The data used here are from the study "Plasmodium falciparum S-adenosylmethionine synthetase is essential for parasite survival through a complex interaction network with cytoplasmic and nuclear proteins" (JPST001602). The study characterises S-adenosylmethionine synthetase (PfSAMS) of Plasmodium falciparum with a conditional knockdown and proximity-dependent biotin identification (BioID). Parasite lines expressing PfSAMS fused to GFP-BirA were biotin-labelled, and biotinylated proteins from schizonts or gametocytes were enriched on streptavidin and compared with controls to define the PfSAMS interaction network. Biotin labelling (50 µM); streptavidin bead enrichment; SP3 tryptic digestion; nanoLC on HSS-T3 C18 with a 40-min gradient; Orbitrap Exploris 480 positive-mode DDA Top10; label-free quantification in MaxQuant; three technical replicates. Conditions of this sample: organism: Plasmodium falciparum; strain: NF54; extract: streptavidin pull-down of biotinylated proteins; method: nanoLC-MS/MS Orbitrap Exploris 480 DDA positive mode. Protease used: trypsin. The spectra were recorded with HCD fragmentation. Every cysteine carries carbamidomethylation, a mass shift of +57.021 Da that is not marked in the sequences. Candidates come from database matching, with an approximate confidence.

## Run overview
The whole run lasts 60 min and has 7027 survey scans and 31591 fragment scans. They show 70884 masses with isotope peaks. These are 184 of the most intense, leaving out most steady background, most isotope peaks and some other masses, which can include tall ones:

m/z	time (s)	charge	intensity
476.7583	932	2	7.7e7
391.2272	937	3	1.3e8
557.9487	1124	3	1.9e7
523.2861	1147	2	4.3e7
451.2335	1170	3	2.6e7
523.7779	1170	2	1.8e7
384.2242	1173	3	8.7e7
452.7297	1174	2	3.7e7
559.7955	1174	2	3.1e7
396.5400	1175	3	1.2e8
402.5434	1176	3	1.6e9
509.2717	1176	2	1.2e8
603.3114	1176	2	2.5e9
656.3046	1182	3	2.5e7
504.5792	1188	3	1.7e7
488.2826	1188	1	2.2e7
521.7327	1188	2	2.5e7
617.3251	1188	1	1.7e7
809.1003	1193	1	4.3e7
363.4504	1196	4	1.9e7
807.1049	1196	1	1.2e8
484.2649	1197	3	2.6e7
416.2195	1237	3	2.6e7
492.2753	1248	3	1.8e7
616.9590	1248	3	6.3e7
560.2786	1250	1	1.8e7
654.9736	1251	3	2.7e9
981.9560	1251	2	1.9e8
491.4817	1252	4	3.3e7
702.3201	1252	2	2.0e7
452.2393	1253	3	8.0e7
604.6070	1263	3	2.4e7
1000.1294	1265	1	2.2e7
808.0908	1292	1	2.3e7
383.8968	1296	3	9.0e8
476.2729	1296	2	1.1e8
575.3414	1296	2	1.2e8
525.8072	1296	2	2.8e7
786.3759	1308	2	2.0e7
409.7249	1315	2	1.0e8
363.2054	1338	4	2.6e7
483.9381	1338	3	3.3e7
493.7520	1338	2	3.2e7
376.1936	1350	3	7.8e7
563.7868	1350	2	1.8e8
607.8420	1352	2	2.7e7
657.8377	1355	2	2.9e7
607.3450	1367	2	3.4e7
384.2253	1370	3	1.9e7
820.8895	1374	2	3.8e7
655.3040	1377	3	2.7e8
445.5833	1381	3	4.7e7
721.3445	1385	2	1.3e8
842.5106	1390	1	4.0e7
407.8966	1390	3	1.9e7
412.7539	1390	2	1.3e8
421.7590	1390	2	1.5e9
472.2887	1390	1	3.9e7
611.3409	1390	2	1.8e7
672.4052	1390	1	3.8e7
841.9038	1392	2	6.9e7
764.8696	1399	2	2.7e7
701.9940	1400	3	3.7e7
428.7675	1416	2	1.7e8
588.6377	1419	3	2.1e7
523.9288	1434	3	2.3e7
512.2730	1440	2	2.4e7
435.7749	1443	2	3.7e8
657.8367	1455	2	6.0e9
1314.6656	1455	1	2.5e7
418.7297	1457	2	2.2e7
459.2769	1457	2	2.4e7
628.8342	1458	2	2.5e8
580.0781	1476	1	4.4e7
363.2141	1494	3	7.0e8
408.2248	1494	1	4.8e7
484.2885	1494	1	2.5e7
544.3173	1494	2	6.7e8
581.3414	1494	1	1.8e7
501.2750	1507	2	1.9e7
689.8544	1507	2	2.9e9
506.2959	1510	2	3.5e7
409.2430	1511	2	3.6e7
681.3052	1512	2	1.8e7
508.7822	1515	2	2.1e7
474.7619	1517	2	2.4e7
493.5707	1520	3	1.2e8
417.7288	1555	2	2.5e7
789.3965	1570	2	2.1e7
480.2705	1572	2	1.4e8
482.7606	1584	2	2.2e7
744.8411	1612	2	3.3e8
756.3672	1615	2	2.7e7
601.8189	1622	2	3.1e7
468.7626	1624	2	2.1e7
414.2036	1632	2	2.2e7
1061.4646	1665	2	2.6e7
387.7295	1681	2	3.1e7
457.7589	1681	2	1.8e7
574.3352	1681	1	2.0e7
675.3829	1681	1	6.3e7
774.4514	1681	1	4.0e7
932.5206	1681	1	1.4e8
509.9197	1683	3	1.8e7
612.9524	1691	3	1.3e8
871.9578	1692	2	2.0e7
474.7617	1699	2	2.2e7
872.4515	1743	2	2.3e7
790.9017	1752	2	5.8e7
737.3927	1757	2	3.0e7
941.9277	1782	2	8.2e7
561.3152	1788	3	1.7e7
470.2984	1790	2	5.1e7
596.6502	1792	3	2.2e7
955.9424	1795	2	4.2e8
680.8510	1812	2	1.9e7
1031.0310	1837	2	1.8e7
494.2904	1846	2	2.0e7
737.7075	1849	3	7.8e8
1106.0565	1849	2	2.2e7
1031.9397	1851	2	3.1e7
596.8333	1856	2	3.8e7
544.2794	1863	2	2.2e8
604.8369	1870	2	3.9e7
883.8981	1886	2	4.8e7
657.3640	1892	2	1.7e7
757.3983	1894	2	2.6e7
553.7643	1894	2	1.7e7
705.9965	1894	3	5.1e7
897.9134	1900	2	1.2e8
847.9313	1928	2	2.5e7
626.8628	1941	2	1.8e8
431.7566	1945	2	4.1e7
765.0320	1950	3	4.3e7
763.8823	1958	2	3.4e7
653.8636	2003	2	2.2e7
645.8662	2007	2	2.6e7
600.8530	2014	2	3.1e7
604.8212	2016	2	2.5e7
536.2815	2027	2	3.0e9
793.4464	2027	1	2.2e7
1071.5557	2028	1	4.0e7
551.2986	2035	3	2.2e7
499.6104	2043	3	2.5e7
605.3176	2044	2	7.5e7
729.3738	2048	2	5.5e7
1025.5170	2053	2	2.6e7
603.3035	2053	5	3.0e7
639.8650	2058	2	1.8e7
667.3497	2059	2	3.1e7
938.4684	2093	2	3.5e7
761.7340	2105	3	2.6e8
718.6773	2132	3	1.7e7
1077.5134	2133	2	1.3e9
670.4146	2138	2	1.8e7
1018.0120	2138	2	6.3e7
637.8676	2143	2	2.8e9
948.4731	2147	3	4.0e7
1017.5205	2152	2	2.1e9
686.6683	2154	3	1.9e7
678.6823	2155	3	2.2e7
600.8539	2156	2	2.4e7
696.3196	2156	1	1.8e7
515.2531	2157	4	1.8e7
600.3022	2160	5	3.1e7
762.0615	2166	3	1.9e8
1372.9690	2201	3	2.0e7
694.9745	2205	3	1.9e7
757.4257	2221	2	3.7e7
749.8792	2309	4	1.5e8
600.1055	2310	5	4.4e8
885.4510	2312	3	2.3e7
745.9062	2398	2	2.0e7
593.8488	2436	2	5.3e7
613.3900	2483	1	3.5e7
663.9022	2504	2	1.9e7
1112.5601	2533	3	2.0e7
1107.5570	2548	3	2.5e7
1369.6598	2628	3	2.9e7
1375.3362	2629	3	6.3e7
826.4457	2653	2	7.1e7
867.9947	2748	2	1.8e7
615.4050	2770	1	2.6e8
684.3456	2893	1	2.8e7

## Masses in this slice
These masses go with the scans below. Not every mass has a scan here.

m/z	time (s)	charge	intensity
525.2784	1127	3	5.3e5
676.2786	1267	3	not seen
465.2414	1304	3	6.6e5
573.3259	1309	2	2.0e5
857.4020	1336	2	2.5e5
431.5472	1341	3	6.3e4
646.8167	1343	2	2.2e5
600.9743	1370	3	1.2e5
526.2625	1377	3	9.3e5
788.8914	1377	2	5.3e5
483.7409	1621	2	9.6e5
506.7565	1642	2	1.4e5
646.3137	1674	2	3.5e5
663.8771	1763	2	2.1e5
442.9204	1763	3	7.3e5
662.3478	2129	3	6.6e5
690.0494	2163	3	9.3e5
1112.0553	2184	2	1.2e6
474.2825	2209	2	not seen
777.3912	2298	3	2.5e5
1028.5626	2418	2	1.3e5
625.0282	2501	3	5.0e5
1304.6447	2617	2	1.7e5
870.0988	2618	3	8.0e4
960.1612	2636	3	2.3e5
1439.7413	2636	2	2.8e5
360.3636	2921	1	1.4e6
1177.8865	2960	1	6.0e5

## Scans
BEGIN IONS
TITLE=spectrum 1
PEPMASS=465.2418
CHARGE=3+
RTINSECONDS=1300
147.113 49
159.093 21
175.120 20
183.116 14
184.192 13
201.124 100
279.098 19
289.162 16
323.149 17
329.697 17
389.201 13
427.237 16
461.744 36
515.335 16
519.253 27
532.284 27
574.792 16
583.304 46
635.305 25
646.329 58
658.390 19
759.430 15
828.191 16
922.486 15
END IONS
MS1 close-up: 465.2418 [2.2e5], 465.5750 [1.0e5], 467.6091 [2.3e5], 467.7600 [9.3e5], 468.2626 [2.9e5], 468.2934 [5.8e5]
Proposed peptide: DLKDYLNDKNR
Conf.: confident, 99%
Peak identities:
mz,ion
175.120,y1 +R
289.162,y2 +N
532.284,y4 +DK
646.329,y5 +N
922.486,y7 +YL
461.744,y7²⁺
519.253,y8²⁺ +D
583.304,y9²⁺ +K
635.305,b5
574.792,y9-NH3²⁺
201.124,a2
279.098,int DY

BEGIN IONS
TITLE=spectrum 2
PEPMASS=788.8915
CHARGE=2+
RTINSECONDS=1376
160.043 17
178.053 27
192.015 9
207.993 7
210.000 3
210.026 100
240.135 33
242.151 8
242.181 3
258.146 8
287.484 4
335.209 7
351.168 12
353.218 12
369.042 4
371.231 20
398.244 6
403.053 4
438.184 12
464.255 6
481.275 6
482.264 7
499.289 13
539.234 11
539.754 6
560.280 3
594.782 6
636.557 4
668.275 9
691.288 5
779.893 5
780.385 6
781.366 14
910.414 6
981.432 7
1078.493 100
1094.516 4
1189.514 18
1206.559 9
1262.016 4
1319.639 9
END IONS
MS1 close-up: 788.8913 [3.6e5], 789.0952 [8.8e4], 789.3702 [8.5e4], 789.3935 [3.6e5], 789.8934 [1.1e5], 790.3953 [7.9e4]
Proposed peptide: EKLQPAEIETCMK
Conf.: confident, 99%
Peak identities:
mz,ion
438.184,y3 +CMK
539.234,y4 +T
668.275,y5 +E
781.366,y6 +I
910.414,y7 +E
981.432,y8 +A
1078.493,y9 +P
539.754,y9²⁺
1206.559,y10 +Q
1319.639,y11 +L
258.146,b2 +EK
371.231,b3 +L
499.289,b4 +Q
1189.514,y10-NH3
594.782,y10-H2O²⁺
240.135,b2-H2O
353.218,b3-H2O
481.275,b4-H2O
482.264,b4-NH3
779.893,p-H2O²⁺
780.385,p-NH3²⁺
242.151,int LQ

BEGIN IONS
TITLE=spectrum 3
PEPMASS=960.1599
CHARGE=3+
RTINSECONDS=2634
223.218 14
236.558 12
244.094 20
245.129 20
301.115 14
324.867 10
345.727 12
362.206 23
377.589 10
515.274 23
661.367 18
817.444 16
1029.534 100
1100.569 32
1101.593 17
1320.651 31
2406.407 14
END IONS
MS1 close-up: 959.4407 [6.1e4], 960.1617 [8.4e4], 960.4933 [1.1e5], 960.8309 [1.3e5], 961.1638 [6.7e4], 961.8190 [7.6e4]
Proposed peptide: TINEGQTILVVFNEGYAPDGVWLGGTK
Conf.: tentative, 60%
Peak identities:
mz,ion
362.206,y4
661.367,y6 +WL
817.444,y8 +GV
1029.534,y10 +PD
515.274,y10²⁺
1100.569,y11 +A
1320.651,y13 +GY
244.094,int NE
301.115,int NEG

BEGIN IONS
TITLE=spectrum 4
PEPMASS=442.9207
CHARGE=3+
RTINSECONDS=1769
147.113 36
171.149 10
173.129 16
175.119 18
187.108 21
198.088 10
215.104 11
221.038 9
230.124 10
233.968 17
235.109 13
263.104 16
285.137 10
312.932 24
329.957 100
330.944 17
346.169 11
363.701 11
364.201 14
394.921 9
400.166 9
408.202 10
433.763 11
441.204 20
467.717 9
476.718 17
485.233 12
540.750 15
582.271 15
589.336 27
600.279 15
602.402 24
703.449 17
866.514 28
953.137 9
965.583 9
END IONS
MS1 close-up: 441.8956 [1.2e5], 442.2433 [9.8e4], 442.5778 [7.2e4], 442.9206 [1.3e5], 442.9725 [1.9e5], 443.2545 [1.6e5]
Proposed peptide: FDVVYTSVLKR
Conf.: confident, 99%
Peak identities:
mz,ion
175.119,y1 +R
602.402,y5
703.449,y6 +T
866.514,y7 +Y
433.763,y7²⁺
965.583,y8 +V
263.104,b2 +FD
235.109,a2

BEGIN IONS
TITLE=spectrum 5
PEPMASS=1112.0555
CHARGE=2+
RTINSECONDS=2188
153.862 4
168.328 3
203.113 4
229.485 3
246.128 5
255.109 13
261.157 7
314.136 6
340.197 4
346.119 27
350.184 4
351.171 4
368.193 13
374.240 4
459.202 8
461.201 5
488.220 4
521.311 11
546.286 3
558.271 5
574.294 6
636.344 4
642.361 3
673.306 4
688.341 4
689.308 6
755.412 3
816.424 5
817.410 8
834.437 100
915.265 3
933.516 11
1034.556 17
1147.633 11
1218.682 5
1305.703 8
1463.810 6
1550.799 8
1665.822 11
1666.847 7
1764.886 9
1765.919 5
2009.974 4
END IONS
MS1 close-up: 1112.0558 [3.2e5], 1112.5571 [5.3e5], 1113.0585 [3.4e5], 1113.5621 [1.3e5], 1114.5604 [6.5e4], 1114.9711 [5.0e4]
Proposed peptide: ANCIVDSGTSAITVPTDFLNK
Conf.: confident, 99%
Peak identities:
mz,ion
261.157,y2 +NK
374.240,y3 +L
521.311,y4 +F
636.344,y5 +D
834.437,y7 +PT
933.516,y8 +V
1034.556,y9 +T
1147.633,y10 +I
1218.682,y11 +A
1305.703,y12 +S
1550.799,y15 +SGT
1665.822,y16 +D
1764.886,y17 +V
346.119,b3 +ANC
459.202,b4 +I
558.271,b5 +V
673.306,b6 +D
816.424,y7-H2O
817.410,y7-NH3
314.136,int PTD
461.201,int PTDF
488.220,int CIVD

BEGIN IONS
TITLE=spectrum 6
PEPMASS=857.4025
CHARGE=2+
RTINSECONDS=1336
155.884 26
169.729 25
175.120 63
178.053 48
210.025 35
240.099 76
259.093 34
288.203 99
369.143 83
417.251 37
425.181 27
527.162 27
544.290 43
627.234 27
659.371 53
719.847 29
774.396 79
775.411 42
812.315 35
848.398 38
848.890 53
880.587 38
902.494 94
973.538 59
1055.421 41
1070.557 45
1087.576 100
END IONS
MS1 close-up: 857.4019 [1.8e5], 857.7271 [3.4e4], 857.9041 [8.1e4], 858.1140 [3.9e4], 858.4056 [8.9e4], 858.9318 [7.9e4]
Proposed peptide: [-17.0265]-QQEEENAKDIEEIR
Conf.: confident, 99%
Peak identities:
mz,ion
175.120,y1 +R
288.203,y2 +I
417.251,y3 +E
659.371,y5 +IE
774.396,y6 +D
902.494,y7 +K
973.538,y8 +A
1087.576,y9 +N
544.290,y9²⁺
240.099,b2 +[-17.0265]-QQ
369.143,b3 +E
627.234,b5 +EE
812.315,b7 +NA
1055.421,b9 +KD
1070.557,y9-NH3
848.398,p-H2O²⁺
848.890,p-NH3²⁺
259.093,int EE

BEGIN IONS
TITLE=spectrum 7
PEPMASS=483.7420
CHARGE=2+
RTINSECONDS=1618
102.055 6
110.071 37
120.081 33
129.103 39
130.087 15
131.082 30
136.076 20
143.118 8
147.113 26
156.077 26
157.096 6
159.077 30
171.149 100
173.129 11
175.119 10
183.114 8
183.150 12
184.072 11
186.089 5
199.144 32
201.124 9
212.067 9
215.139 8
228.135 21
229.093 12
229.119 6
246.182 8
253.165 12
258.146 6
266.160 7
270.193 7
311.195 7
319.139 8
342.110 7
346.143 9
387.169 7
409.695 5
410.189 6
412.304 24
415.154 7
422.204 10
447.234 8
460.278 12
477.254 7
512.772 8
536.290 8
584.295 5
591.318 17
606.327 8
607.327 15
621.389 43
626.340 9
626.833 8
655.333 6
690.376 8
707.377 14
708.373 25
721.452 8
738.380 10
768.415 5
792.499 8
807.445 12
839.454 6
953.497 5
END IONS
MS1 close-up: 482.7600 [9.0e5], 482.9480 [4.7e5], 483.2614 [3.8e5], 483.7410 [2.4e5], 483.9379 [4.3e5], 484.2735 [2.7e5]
Proposed peptide: NNFMDVVK
Conf.: fairly confident, 90%
Peak identities:
mz,ion
147.113,y1 +K
246.182,y2 +V
460.278,y4 +DV
591.318,y5 +M
229.093,b2 +NN
129.103,y1-H2O
130.087,y1-NH3
212.067,b2-NH3
120.081,immonium F

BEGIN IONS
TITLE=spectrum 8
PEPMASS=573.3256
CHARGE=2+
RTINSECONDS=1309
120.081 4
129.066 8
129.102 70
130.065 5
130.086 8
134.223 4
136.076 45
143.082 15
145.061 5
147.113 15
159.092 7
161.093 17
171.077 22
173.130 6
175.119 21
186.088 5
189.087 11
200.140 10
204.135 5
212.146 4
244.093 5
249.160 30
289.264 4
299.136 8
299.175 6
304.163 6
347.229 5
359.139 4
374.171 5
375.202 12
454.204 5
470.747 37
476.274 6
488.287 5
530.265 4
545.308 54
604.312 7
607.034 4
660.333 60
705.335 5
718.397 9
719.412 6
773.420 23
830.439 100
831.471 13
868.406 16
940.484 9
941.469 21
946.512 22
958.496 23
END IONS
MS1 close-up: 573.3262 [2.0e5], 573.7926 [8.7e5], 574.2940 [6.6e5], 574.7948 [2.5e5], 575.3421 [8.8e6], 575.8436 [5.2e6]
Proposed peptide: AKDILEETVK
Conf.: fairly confident, 90%
Peak identities:
mz,ion
147.113,y1 +K
347.229,y3 +TV
476.274,y4 +E
718.397,y6 +LE
946.512,y8 +DI
200.140,b2 +AK
129.102,y1-H2O
130.086,y1-NH3
Probably co-isolated: STQGLDGLAER, 2+, precursor 573.79. Ions: y1 175.119, b2 189.087, y2 304.163, b4 374.171, y3 375.202, y4 488.287, y5 545.308, y6 660.333, y7 773.420, y8 830.439, y9 958.496

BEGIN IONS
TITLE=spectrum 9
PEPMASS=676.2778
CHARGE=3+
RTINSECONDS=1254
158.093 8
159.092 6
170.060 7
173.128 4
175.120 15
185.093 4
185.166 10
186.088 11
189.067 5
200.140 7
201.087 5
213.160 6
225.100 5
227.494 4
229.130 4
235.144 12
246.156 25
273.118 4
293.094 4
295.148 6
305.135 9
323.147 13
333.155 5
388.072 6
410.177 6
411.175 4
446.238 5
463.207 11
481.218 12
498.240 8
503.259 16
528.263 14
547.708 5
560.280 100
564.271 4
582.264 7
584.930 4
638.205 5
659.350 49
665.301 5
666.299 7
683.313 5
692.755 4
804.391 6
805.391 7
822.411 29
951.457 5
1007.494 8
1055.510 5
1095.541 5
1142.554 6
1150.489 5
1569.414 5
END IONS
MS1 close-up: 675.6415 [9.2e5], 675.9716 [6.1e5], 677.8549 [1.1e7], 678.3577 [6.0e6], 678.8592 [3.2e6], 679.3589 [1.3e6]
Proposed peptide: unknown

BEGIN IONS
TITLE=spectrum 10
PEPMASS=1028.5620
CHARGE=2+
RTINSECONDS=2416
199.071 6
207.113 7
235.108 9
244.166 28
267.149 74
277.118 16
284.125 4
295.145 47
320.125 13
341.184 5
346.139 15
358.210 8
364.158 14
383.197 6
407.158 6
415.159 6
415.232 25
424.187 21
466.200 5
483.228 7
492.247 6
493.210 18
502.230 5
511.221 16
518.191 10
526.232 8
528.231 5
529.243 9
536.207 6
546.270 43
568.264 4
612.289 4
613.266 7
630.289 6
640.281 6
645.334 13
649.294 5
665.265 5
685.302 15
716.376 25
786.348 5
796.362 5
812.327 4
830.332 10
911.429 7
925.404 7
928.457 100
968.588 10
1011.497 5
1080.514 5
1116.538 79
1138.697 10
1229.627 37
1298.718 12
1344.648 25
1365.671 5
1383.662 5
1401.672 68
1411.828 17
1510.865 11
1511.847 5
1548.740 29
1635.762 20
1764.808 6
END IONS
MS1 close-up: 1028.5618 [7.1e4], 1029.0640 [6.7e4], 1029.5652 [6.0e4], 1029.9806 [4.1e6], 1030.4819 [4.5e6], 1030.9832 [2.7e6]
Proposed peptide: ESDTIVLCGINGPIVTVIR
Conf.: fairly confident, 90%
Peak identities:
mz,ion
968.588,y9
1138.697,y11 +GI
1298.718,y12 +C
1411.828,y13 +L
1510.865,y14 +V
199.071,b2-H2O
528.231,b5-H2O

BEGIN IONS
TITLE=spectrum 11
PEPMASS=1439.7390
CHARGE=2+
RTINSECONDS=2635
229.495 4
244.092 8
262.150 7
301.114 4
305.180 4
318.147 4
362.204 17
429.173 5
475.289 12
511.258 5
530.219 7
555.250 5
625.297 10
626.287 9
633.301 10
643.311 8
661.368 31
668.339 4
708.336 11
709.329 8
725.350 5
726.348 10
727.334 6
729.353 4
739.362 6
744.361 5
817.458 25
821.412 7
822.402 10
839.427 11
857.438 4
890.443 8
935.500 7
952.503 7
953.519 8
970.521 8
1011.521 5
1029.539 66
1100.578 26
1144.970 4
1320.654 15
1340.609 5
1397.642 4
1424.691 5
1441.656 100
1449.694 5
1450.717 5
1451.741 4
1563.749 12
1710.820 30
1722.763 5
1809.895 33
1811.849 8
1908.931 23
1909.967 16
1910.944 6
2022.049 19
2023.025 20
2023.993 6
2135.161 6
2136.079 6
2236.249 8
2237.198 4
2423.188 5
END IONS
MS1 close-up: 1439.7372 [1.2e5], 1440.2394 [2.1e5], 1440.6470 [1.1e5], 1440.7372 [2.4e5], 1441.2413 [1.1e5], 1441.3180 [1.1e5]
Proposed peptide: TINEGQTILVVFNEGYAPDGVWLGGTK
Conf.: confident, 99%
Peak identities:
mz,ion
305.180,y3 +GTK
362.204,y4 +G
475.289,y5 +L
661.368,y6 +W
817.458,y8 +GV
1029.539,y10 +PD
1100.578,y11 +A
1320.654,y13 +GY
1449.694,y14 +E
725.350,y14²⁺
1563.749,y15 +N
1710.820,y16 +F
1809.895,y17 +V
1908.931,y18 +V
2022.049,y19 +L
1011.521,y19²⁺
643.311,b6
744.361,b7 +T
857.438,b8 +I
970.521,b9 +L
625.297,b6-H2O
626.287,b6-NH3
726.348,b7-H2O
727.334,b7-NH3
839.427,b8-H2O
952.503,b9-H2O
244.092,int NE
301.114,int NEG
429.173,int NEGQ
668.339,int PDGVWL

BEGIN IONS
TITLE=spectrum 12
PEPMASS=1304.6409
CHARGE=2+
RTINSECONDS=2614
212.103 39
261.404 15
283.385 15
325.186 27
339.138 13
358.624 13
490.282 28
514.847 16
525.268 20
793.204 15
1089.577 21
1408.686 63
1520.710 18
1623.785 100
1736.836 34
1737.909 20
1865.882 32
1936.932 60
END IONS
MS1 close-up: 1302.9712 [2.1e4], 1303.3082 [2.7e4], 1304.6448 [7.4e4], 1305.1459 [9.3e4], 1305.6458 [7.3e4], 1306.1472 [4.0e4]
Proposed peptide: FAEPNIAEISQGFDQETAAVIMAR
Conf.: fairly confident, 90%
Peak identities:
mz,ion
490.282,y4
1089.577,y10
1408.686,y13 +GFD
1623.785,y15 +SQ
1736.836,y16 +I
1865.882,y17 +E
1936.932,y18 +A
212.103,int PN
325.186,int PNI
525.268,int PNIAE

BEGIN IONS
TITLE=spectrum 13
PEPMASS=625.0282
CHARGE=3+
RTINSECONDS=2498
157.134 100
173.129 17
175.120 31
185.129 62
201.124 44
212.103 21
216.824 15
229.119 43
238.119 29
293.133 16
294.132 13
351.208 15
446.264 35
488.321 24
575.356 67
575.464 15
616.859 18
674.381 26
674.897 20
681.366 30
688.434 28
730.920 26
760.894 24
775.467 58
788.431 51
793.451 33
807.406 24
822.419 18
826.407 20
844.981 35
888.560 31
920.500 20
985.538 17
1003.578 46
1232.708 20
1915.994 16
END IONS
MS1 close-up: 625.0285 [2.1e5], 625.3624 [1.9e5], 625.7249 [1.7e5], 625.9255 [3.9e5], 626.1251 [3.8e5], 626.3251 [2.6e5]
Proposed peptide: ALIDIDTKDLSLSSILR
Conf.: confident, 99%
Peak identities:
mz,ion
175.120,y1 +R
488.321,y4 +SIL
575.356,y5 +S
688.434,y6 +L
775.467,y7 +S
888.560,y8 +L
1003.578,y9 +D
1232.708,y11 +TK
616.859,y11²⁺
674.381,y12²⁺ +D
730.920,y13²⁺ +I
788.431,y14²⁺ +D
844.981,y15²⁺ +I
185.129,b2 +AL
985.538,b9
793.451,b15²⁺
157.134,a2
173.129,int LS-CO
201.124,int LS
229.119,int ID

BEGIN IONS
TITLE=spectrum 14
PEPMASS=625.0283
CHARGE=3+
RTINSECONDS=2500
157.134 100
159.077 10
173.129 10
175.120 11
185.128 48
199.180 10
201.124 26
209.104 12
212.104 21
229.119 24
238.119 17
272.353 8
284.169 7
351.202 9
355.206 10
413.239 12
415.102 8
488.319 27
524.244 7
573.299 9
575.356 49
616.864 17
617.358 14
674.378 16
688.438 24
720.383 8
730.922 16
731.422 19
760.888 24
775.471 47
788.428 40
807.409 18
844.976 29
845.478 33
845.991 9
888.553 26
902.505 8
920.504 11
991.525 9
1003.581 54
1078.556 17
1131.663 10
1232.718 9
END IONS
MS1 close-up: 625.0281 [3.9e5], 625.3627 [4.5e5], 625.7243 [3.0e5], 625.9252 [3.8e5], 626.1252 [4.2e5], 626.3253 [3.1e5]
The same precursor as scan 13 and at about the same time. Shared peaks include scan 13's y8, y9, y11, y11²⁺, y12²⁺, y13²⁺, y14²⁺ and y15²⁺.
Proposed peptide: ALIDIDTKDLSLSSILR
Conf.: confident, 99%
Peak identities:
mz,ion
175.120,y1 +R
488.319,y4 +SIL
575.356,y5 +S
688.438,y6 +L
775.471,y7 +S
888.553,y8 +L
1003.581,y9 +D
1131.663,y10 +K
1232.718,y11 +T
616.864,y11²⁺
674.378,y12²⁺ +D
730.922,y13²⁺ +I
788.428,y14²⁺ +D
844.976,y15²⁺ +I
185.128,b2 +AL
413.239,b4 +ID
157.134,a2
173.129,int LS-CO
201.124,int LS
229.119,int ID
731.422,y13²⁺ 13C
845.478,y15²⁺ 13C

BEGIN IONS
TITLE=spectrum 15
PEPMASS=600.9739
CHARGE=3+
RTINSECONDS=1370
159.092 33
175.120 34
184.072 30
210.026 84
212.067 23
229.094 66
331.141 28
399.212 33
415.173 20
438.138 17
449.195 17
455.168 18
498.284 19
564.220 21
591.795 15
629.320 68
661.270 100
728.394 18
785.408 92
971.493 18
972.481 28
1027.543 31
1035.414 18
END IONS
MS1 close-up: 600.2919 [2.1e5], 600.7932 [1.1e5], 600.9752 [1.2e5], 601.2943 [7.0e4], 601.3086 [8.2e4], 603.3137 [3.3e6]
Proposed peptide: TENRVIVTNLPDNCR
Conf.: fairly confident, 90%
Peak identities:
mz,ion
175.120,y1 +R
449.195,y3 +NC
564.220,y4 +D
661.270,y5 +P
331.141,y5²⁺
1027.543,b9
Probably co-isolated: NNWGVMVSHR, 2+, precursor 600.29. Ions: b2 229.094, y3 399.212, b3 415.173, y5 629.320, y6 728.394, y7 785.408, y8 971.493

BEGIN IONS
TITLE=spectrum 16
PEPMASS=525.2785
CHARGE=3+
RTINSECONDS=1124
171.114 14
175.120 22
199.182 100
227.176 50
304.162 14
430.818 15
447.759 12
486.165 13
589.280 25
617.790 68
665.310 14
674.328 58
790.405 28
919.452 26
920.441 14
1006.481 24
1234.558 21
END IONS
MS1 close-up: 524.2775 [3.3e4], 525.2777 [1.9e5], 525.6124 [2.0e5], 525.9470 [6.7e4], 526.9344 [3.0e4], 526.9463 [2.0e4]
Proposed peptide: ILIGGNSETEQKER
Conf.: confident, 99%
Peak identities:
mz,ion
175.120,y1 +R
304.162,y2 +E
790.405,y6
919.452,y7 +E
1006.481,y8 +S
589.280,y10²⁺ +GN
1234.558,y11 +G
617.790,y11²⁺
674.328,y12²⁺ +I
227.176,b2 +IL
199.182,a2
171.114,int IG

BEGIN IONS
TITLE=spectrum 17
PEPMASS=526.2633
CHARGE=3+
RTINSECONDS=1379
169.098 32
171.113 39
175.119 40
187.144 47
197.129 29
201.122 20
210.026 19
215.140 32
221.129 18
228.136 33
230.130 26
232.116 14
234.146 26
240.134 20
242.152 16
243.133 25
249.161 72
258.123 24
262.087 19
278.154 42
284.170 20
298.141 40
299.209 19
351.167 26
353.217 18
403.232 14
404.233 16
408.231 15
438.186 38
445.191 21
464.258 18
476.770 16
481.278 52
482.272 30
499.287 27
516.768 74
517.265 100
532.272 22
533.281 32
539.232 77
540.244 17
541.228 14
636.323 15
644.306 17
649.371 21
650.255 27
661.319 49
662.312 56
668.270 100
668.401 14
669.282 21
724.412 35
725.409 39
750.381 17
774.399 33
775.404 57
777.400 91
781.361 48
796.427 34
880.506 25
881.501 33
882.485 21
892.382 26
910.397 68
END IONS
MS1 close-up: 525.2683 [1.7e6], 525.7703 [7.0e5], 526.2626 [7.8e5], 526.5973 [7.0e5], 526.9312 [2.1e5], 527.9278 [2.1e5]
The same neutral mass as scan 2, at another charge and at about the same time. Recurring here: scan 2's b4, y3, y4, y5, y6 and y7.
Proposed peptide: EKLQPAEIETCMK
Conf.: confident, 99%
Peak identities:
mz,ion
278.154,y2 +MK
438.186,y3 +C
539.232,y4 +T
668.270,y5 +E
781.361,y6 +I
910.397,y7 +E
499.287,b4
796.427,b7 +PAE
892.382,y7-H2O
240.134,b2-H2O
353.217,b3-H2O
481.278,b4-H2O
649.371,b6-H2O
298.141,int PAE

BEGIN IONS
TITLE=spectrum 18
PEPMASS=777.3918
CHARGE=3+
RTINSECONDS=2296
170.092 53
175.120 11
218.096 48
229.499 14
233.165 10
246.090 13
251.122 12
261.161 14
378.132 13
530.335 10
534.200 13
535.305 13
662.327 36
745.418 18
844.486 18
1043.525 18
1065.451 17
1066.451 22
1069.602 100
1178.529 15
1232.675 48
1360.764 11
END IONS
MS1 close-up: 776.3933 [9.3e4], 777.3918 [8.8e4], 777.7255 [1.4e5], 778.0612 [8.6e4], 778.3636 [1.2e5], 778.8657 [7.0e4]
Proposed peptide: NMFDDFSLKYPQVSQEIIR
Conf.: fairly confident, 90%
Peak identities:
mz,ion
175.120,y1 +R
530.335,y4 +EII
745.418,y6 +SQ
844.486,y7 +V
1069.602,y9 +PQ
535.305,y9²⁺
1232.675,y10 +Y
1360.764,y11 +K
246.090,b2 +NM
218.096,a2
378.132,int FDD

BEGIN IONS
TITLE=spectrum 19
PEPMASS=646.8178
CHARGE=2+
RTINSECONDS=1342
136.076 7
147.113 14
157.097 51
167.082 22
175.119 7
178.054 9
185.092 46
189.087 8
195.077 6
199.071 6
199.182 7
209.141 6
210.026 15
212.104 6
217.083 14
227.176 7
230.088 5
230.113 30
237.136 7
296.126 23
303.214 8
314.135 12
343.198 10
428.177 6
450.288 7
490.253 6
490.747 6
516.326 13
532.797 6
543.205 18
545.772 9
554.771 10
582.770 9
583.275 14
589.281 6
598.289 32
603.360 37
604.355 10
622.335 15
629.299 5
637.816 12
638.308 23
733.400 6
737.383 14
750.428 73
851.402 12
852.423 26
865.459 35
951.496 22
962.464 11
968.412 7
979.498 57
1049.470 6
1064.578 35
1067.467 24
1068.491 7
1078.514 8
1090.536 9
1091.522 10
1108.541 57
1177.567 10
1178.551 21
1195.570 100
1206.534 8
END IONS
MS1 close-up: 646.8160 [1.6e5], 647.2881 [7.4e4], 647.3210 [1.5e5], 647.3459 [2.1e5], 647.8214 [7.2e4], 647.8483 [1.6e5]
Proposed peptide: PSENDFSNVRK
Conf.: confident, 99%
Peak identities:
mz,ion
147.113,y1 +K
303.214,y2 +R
516.326,y4 +NV
603.360,y5 +S
750.428,y6 +F
865.459,y7 +D
979.498,y8 +N
490.253,y8²⁺
1108.541,y9 +E
554.771,y9²⁺
1195.570,y10 +S
598.289,y10²⁺
185.092,b2 +PS
314.135,b3 +E
428.177,b4 +N
543.205,b5 +D
733.400,y6-NH3
962.464,y8-NH3
1090.536,y9-H2O
1091.522,y9-NH3
545.772,y9-H2O²⁺
1177.567,y10-H2O
1178.551,y10-NH3
589.281,y10-H2O²⁺
167.082,b2-H2O
296.126,b3-H2O
157.097,a2
637.816,p-H2O²⁺
638.308,p-NH3²⁺
189.087,int SE-CO
199.071,int SE-H2O
217.083,int SE

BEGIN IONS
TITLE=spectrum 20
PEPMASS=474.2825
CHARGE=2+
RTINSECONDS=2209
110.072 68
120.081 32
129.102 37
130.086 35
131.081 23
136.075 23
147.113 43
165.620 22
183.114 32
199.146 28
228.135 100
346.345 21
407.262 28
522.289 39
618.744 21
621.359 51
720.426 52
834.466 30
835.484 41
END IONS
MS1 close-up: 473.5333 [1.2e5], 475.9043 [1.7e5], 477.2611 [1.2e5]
Proposed peptide: LNVVDFLK
Conf.: confident, 99%
Peak identities:
mz,ion
147.113,y1 +K
407.262,y3 +FL
522.289,y4 +D
621.359,y5 +V
720.426,y6 +V
834.466,y7 +N
228.135,b2 +LN
129.102,y1-H2O
130.086,y1-NH3
120.081,immonium F

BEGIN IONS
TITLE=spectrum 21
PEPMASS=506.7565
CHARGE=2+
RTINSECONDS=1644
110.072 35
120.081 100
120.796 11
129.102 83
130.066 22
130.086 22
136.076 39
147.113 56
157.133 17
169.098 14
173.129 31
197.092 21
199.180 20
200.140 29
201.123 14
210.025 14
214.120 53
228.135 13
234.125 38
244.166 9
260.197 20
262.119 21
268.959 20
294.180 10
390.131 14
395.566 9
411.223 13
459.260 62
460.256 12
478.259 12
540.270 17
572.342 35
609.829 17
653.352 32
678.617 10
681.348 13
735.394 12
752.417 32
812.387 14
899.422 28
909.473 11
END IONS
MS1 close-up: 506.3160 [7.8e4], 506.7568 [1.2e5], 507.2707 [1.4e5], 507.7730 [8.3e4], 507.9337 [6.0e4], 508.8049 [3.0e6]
Proposed peptide: LSMEEYIK
Conf.: fairly confident, 90%
Peak identities:
mz,ion
147.113,y1 +K
260.197,y2 +I
681.348,y5 +EEY
812.387,y6 +M
899.422,y7 +S
201.123,b2 +LS
129.102,y1-H2O
130.086,y1-NH3
173.129,a2
390.131,int MEE
136.076,immonium Y

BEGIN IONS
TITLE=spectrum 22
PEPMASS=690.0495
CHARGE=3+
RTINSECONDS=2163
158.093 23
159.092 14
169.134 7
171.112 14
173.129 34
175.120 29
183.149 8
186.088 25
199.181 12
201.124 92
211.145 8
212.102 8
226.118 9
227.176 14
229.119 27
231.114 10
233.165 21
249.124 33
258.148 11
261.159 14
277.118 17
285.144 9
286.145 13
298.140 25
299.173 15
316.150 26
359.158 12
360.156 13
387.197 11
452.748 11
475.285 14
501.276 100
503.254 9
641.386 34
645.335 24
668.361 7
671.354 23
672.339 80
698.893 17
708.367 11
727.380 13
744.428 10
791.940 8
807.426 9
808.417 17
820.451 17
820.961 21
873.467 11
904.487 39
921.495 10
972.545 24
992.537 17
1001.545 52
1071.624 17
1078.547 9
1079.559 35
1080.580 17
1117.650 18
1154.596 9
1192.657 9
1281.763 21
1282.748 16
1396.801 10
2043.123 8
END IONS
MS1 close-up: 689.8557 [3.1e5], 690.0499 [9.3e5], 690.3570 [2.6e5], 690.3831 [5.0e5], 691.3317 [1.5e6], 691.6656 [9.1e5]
Proposed peptide: DLSIGSVDPIVVELKNQNK
Conf.: confident, 99%
Peak identities:
mz,ion
261.159,y2 +NK
503.254,y4 +NQ
744.428,y6 +LK
873.467,y7 +E
972.545,y8 +V
1071.624,y9 +V
1281.763,y11 +PI
641.386,y11²⁺
1396.801,y12 +D
698.893,y12²⁺
791.940,y14²⁺ +SV
820.451,y15²⁺ +G
229.119,b2 +DL
316.150,b3 +S
904.487,b17²⁺
298.140,b3-H2O
201.124,a2
359.158,int GSVD

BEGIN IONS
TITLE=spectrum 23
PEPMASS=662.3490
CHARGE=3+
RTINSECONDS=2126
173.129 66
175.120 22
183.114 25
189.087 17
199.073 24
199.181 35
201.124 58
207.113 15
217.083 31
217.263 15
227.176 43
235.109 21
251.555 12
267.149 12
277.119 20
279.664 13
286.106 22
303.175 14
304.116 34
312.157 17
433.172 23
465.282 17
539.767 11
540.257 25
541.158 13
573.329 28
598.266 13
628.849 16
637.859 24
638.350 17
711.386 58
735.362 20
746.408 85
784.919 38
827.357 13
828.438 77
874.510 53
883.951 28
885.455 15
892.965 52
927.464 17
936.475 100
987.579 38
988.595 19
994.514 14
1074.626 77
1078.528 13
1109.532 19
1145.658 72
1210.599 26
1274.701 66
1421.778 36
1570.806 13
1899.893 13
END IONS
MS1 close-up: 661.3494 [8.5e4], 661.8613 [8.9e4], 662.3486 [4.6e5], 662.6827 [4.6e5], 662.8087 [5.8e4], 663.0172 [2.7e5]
Proposed peptide: ISESFFEASLKSEEILR
Conf.: confident, 99%
Peak identities:
mz,ion
175.120,y1 +R
746.408,y6
874.510,y7 +K
987.579,y8 +L
1074.626,y9 +S
1145.658,y10 +A
573.329,y10²⁺
1274.701,y11 +E
637.859,y11²⁺
1421.778,y12 +F
711.386,y12²⁺
784.919,y13²⁺ +F
828.438,y14²⁺ +S
892.965,y15²⁺ +E
936.475,y16²⁺ +S
201.124,b2 +IS
628.849,y11-H2O²⁺
883.951,y15-H2O²⁺
927.464,y16-H2O²⁺
183.114,b2-H2O
312.157,b3-H2O
173.129,a2
189.087,int SE-CO
199.073,int SE-H2O
199.181,int IL-CO
207.113,int SF-CO
217.083,int SE
227.176,int IL
235.109,int SF
277.119,int FE
286.106,int SES-H2O
304.116,int SES

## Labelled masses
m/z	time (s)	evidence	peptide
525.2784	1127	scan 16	ILIGGNSETEQKER
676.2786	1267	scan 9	unassigned
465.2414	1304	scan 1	DLKDYLNDKNR
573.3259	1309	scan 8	AKDILEETVK
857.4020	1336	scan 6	[-17.0265]-QQEEENAKDIEEIR
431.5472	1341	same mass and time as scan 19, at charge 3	PSENDFSNVRK
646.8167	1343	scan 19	PSENDFSNVRK
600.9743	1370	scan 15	TENRVIVTNLPDNCR
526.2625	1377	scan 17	EKLQPAEIETCMK
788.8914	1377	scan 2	EKLQPAEIETCMK
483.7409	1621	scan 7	NNFMDVVK
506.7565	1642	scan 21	LSMEEYIK
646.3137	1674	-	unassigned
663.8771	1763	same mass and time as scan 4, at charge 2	FDVVYTSVLKR
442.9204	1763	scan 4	FDVVYTSVLKR
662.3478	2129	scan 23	ISESFFEASLKSEEILR
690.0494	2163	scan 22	DLSIGSVDPIVVELKNQNK
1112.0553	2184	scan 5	ANCIVDSGTSAITVPTDFLNK
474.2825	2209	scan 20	LNVVDFLK
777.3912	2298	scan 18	NMFDDFSLKYPQVSQEIIR
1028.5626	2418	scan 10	ESDTIVLCGINGPIVTVIR
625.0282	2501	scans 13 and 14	ALIDIDTKDLSLSSILR
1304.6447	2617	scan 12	FAEPNIAEISQGFDQETAAVIMAR
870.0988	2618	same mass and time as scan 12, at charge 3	FAEPNIAEISQGFDQETAAVIMAR
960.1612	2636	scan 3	TINEGQTILVVFNEGYAPDGVWLGGTK (uncertain)
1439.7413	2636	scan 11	TINEGQTILVVFNEGYAPDGVWLGGTK
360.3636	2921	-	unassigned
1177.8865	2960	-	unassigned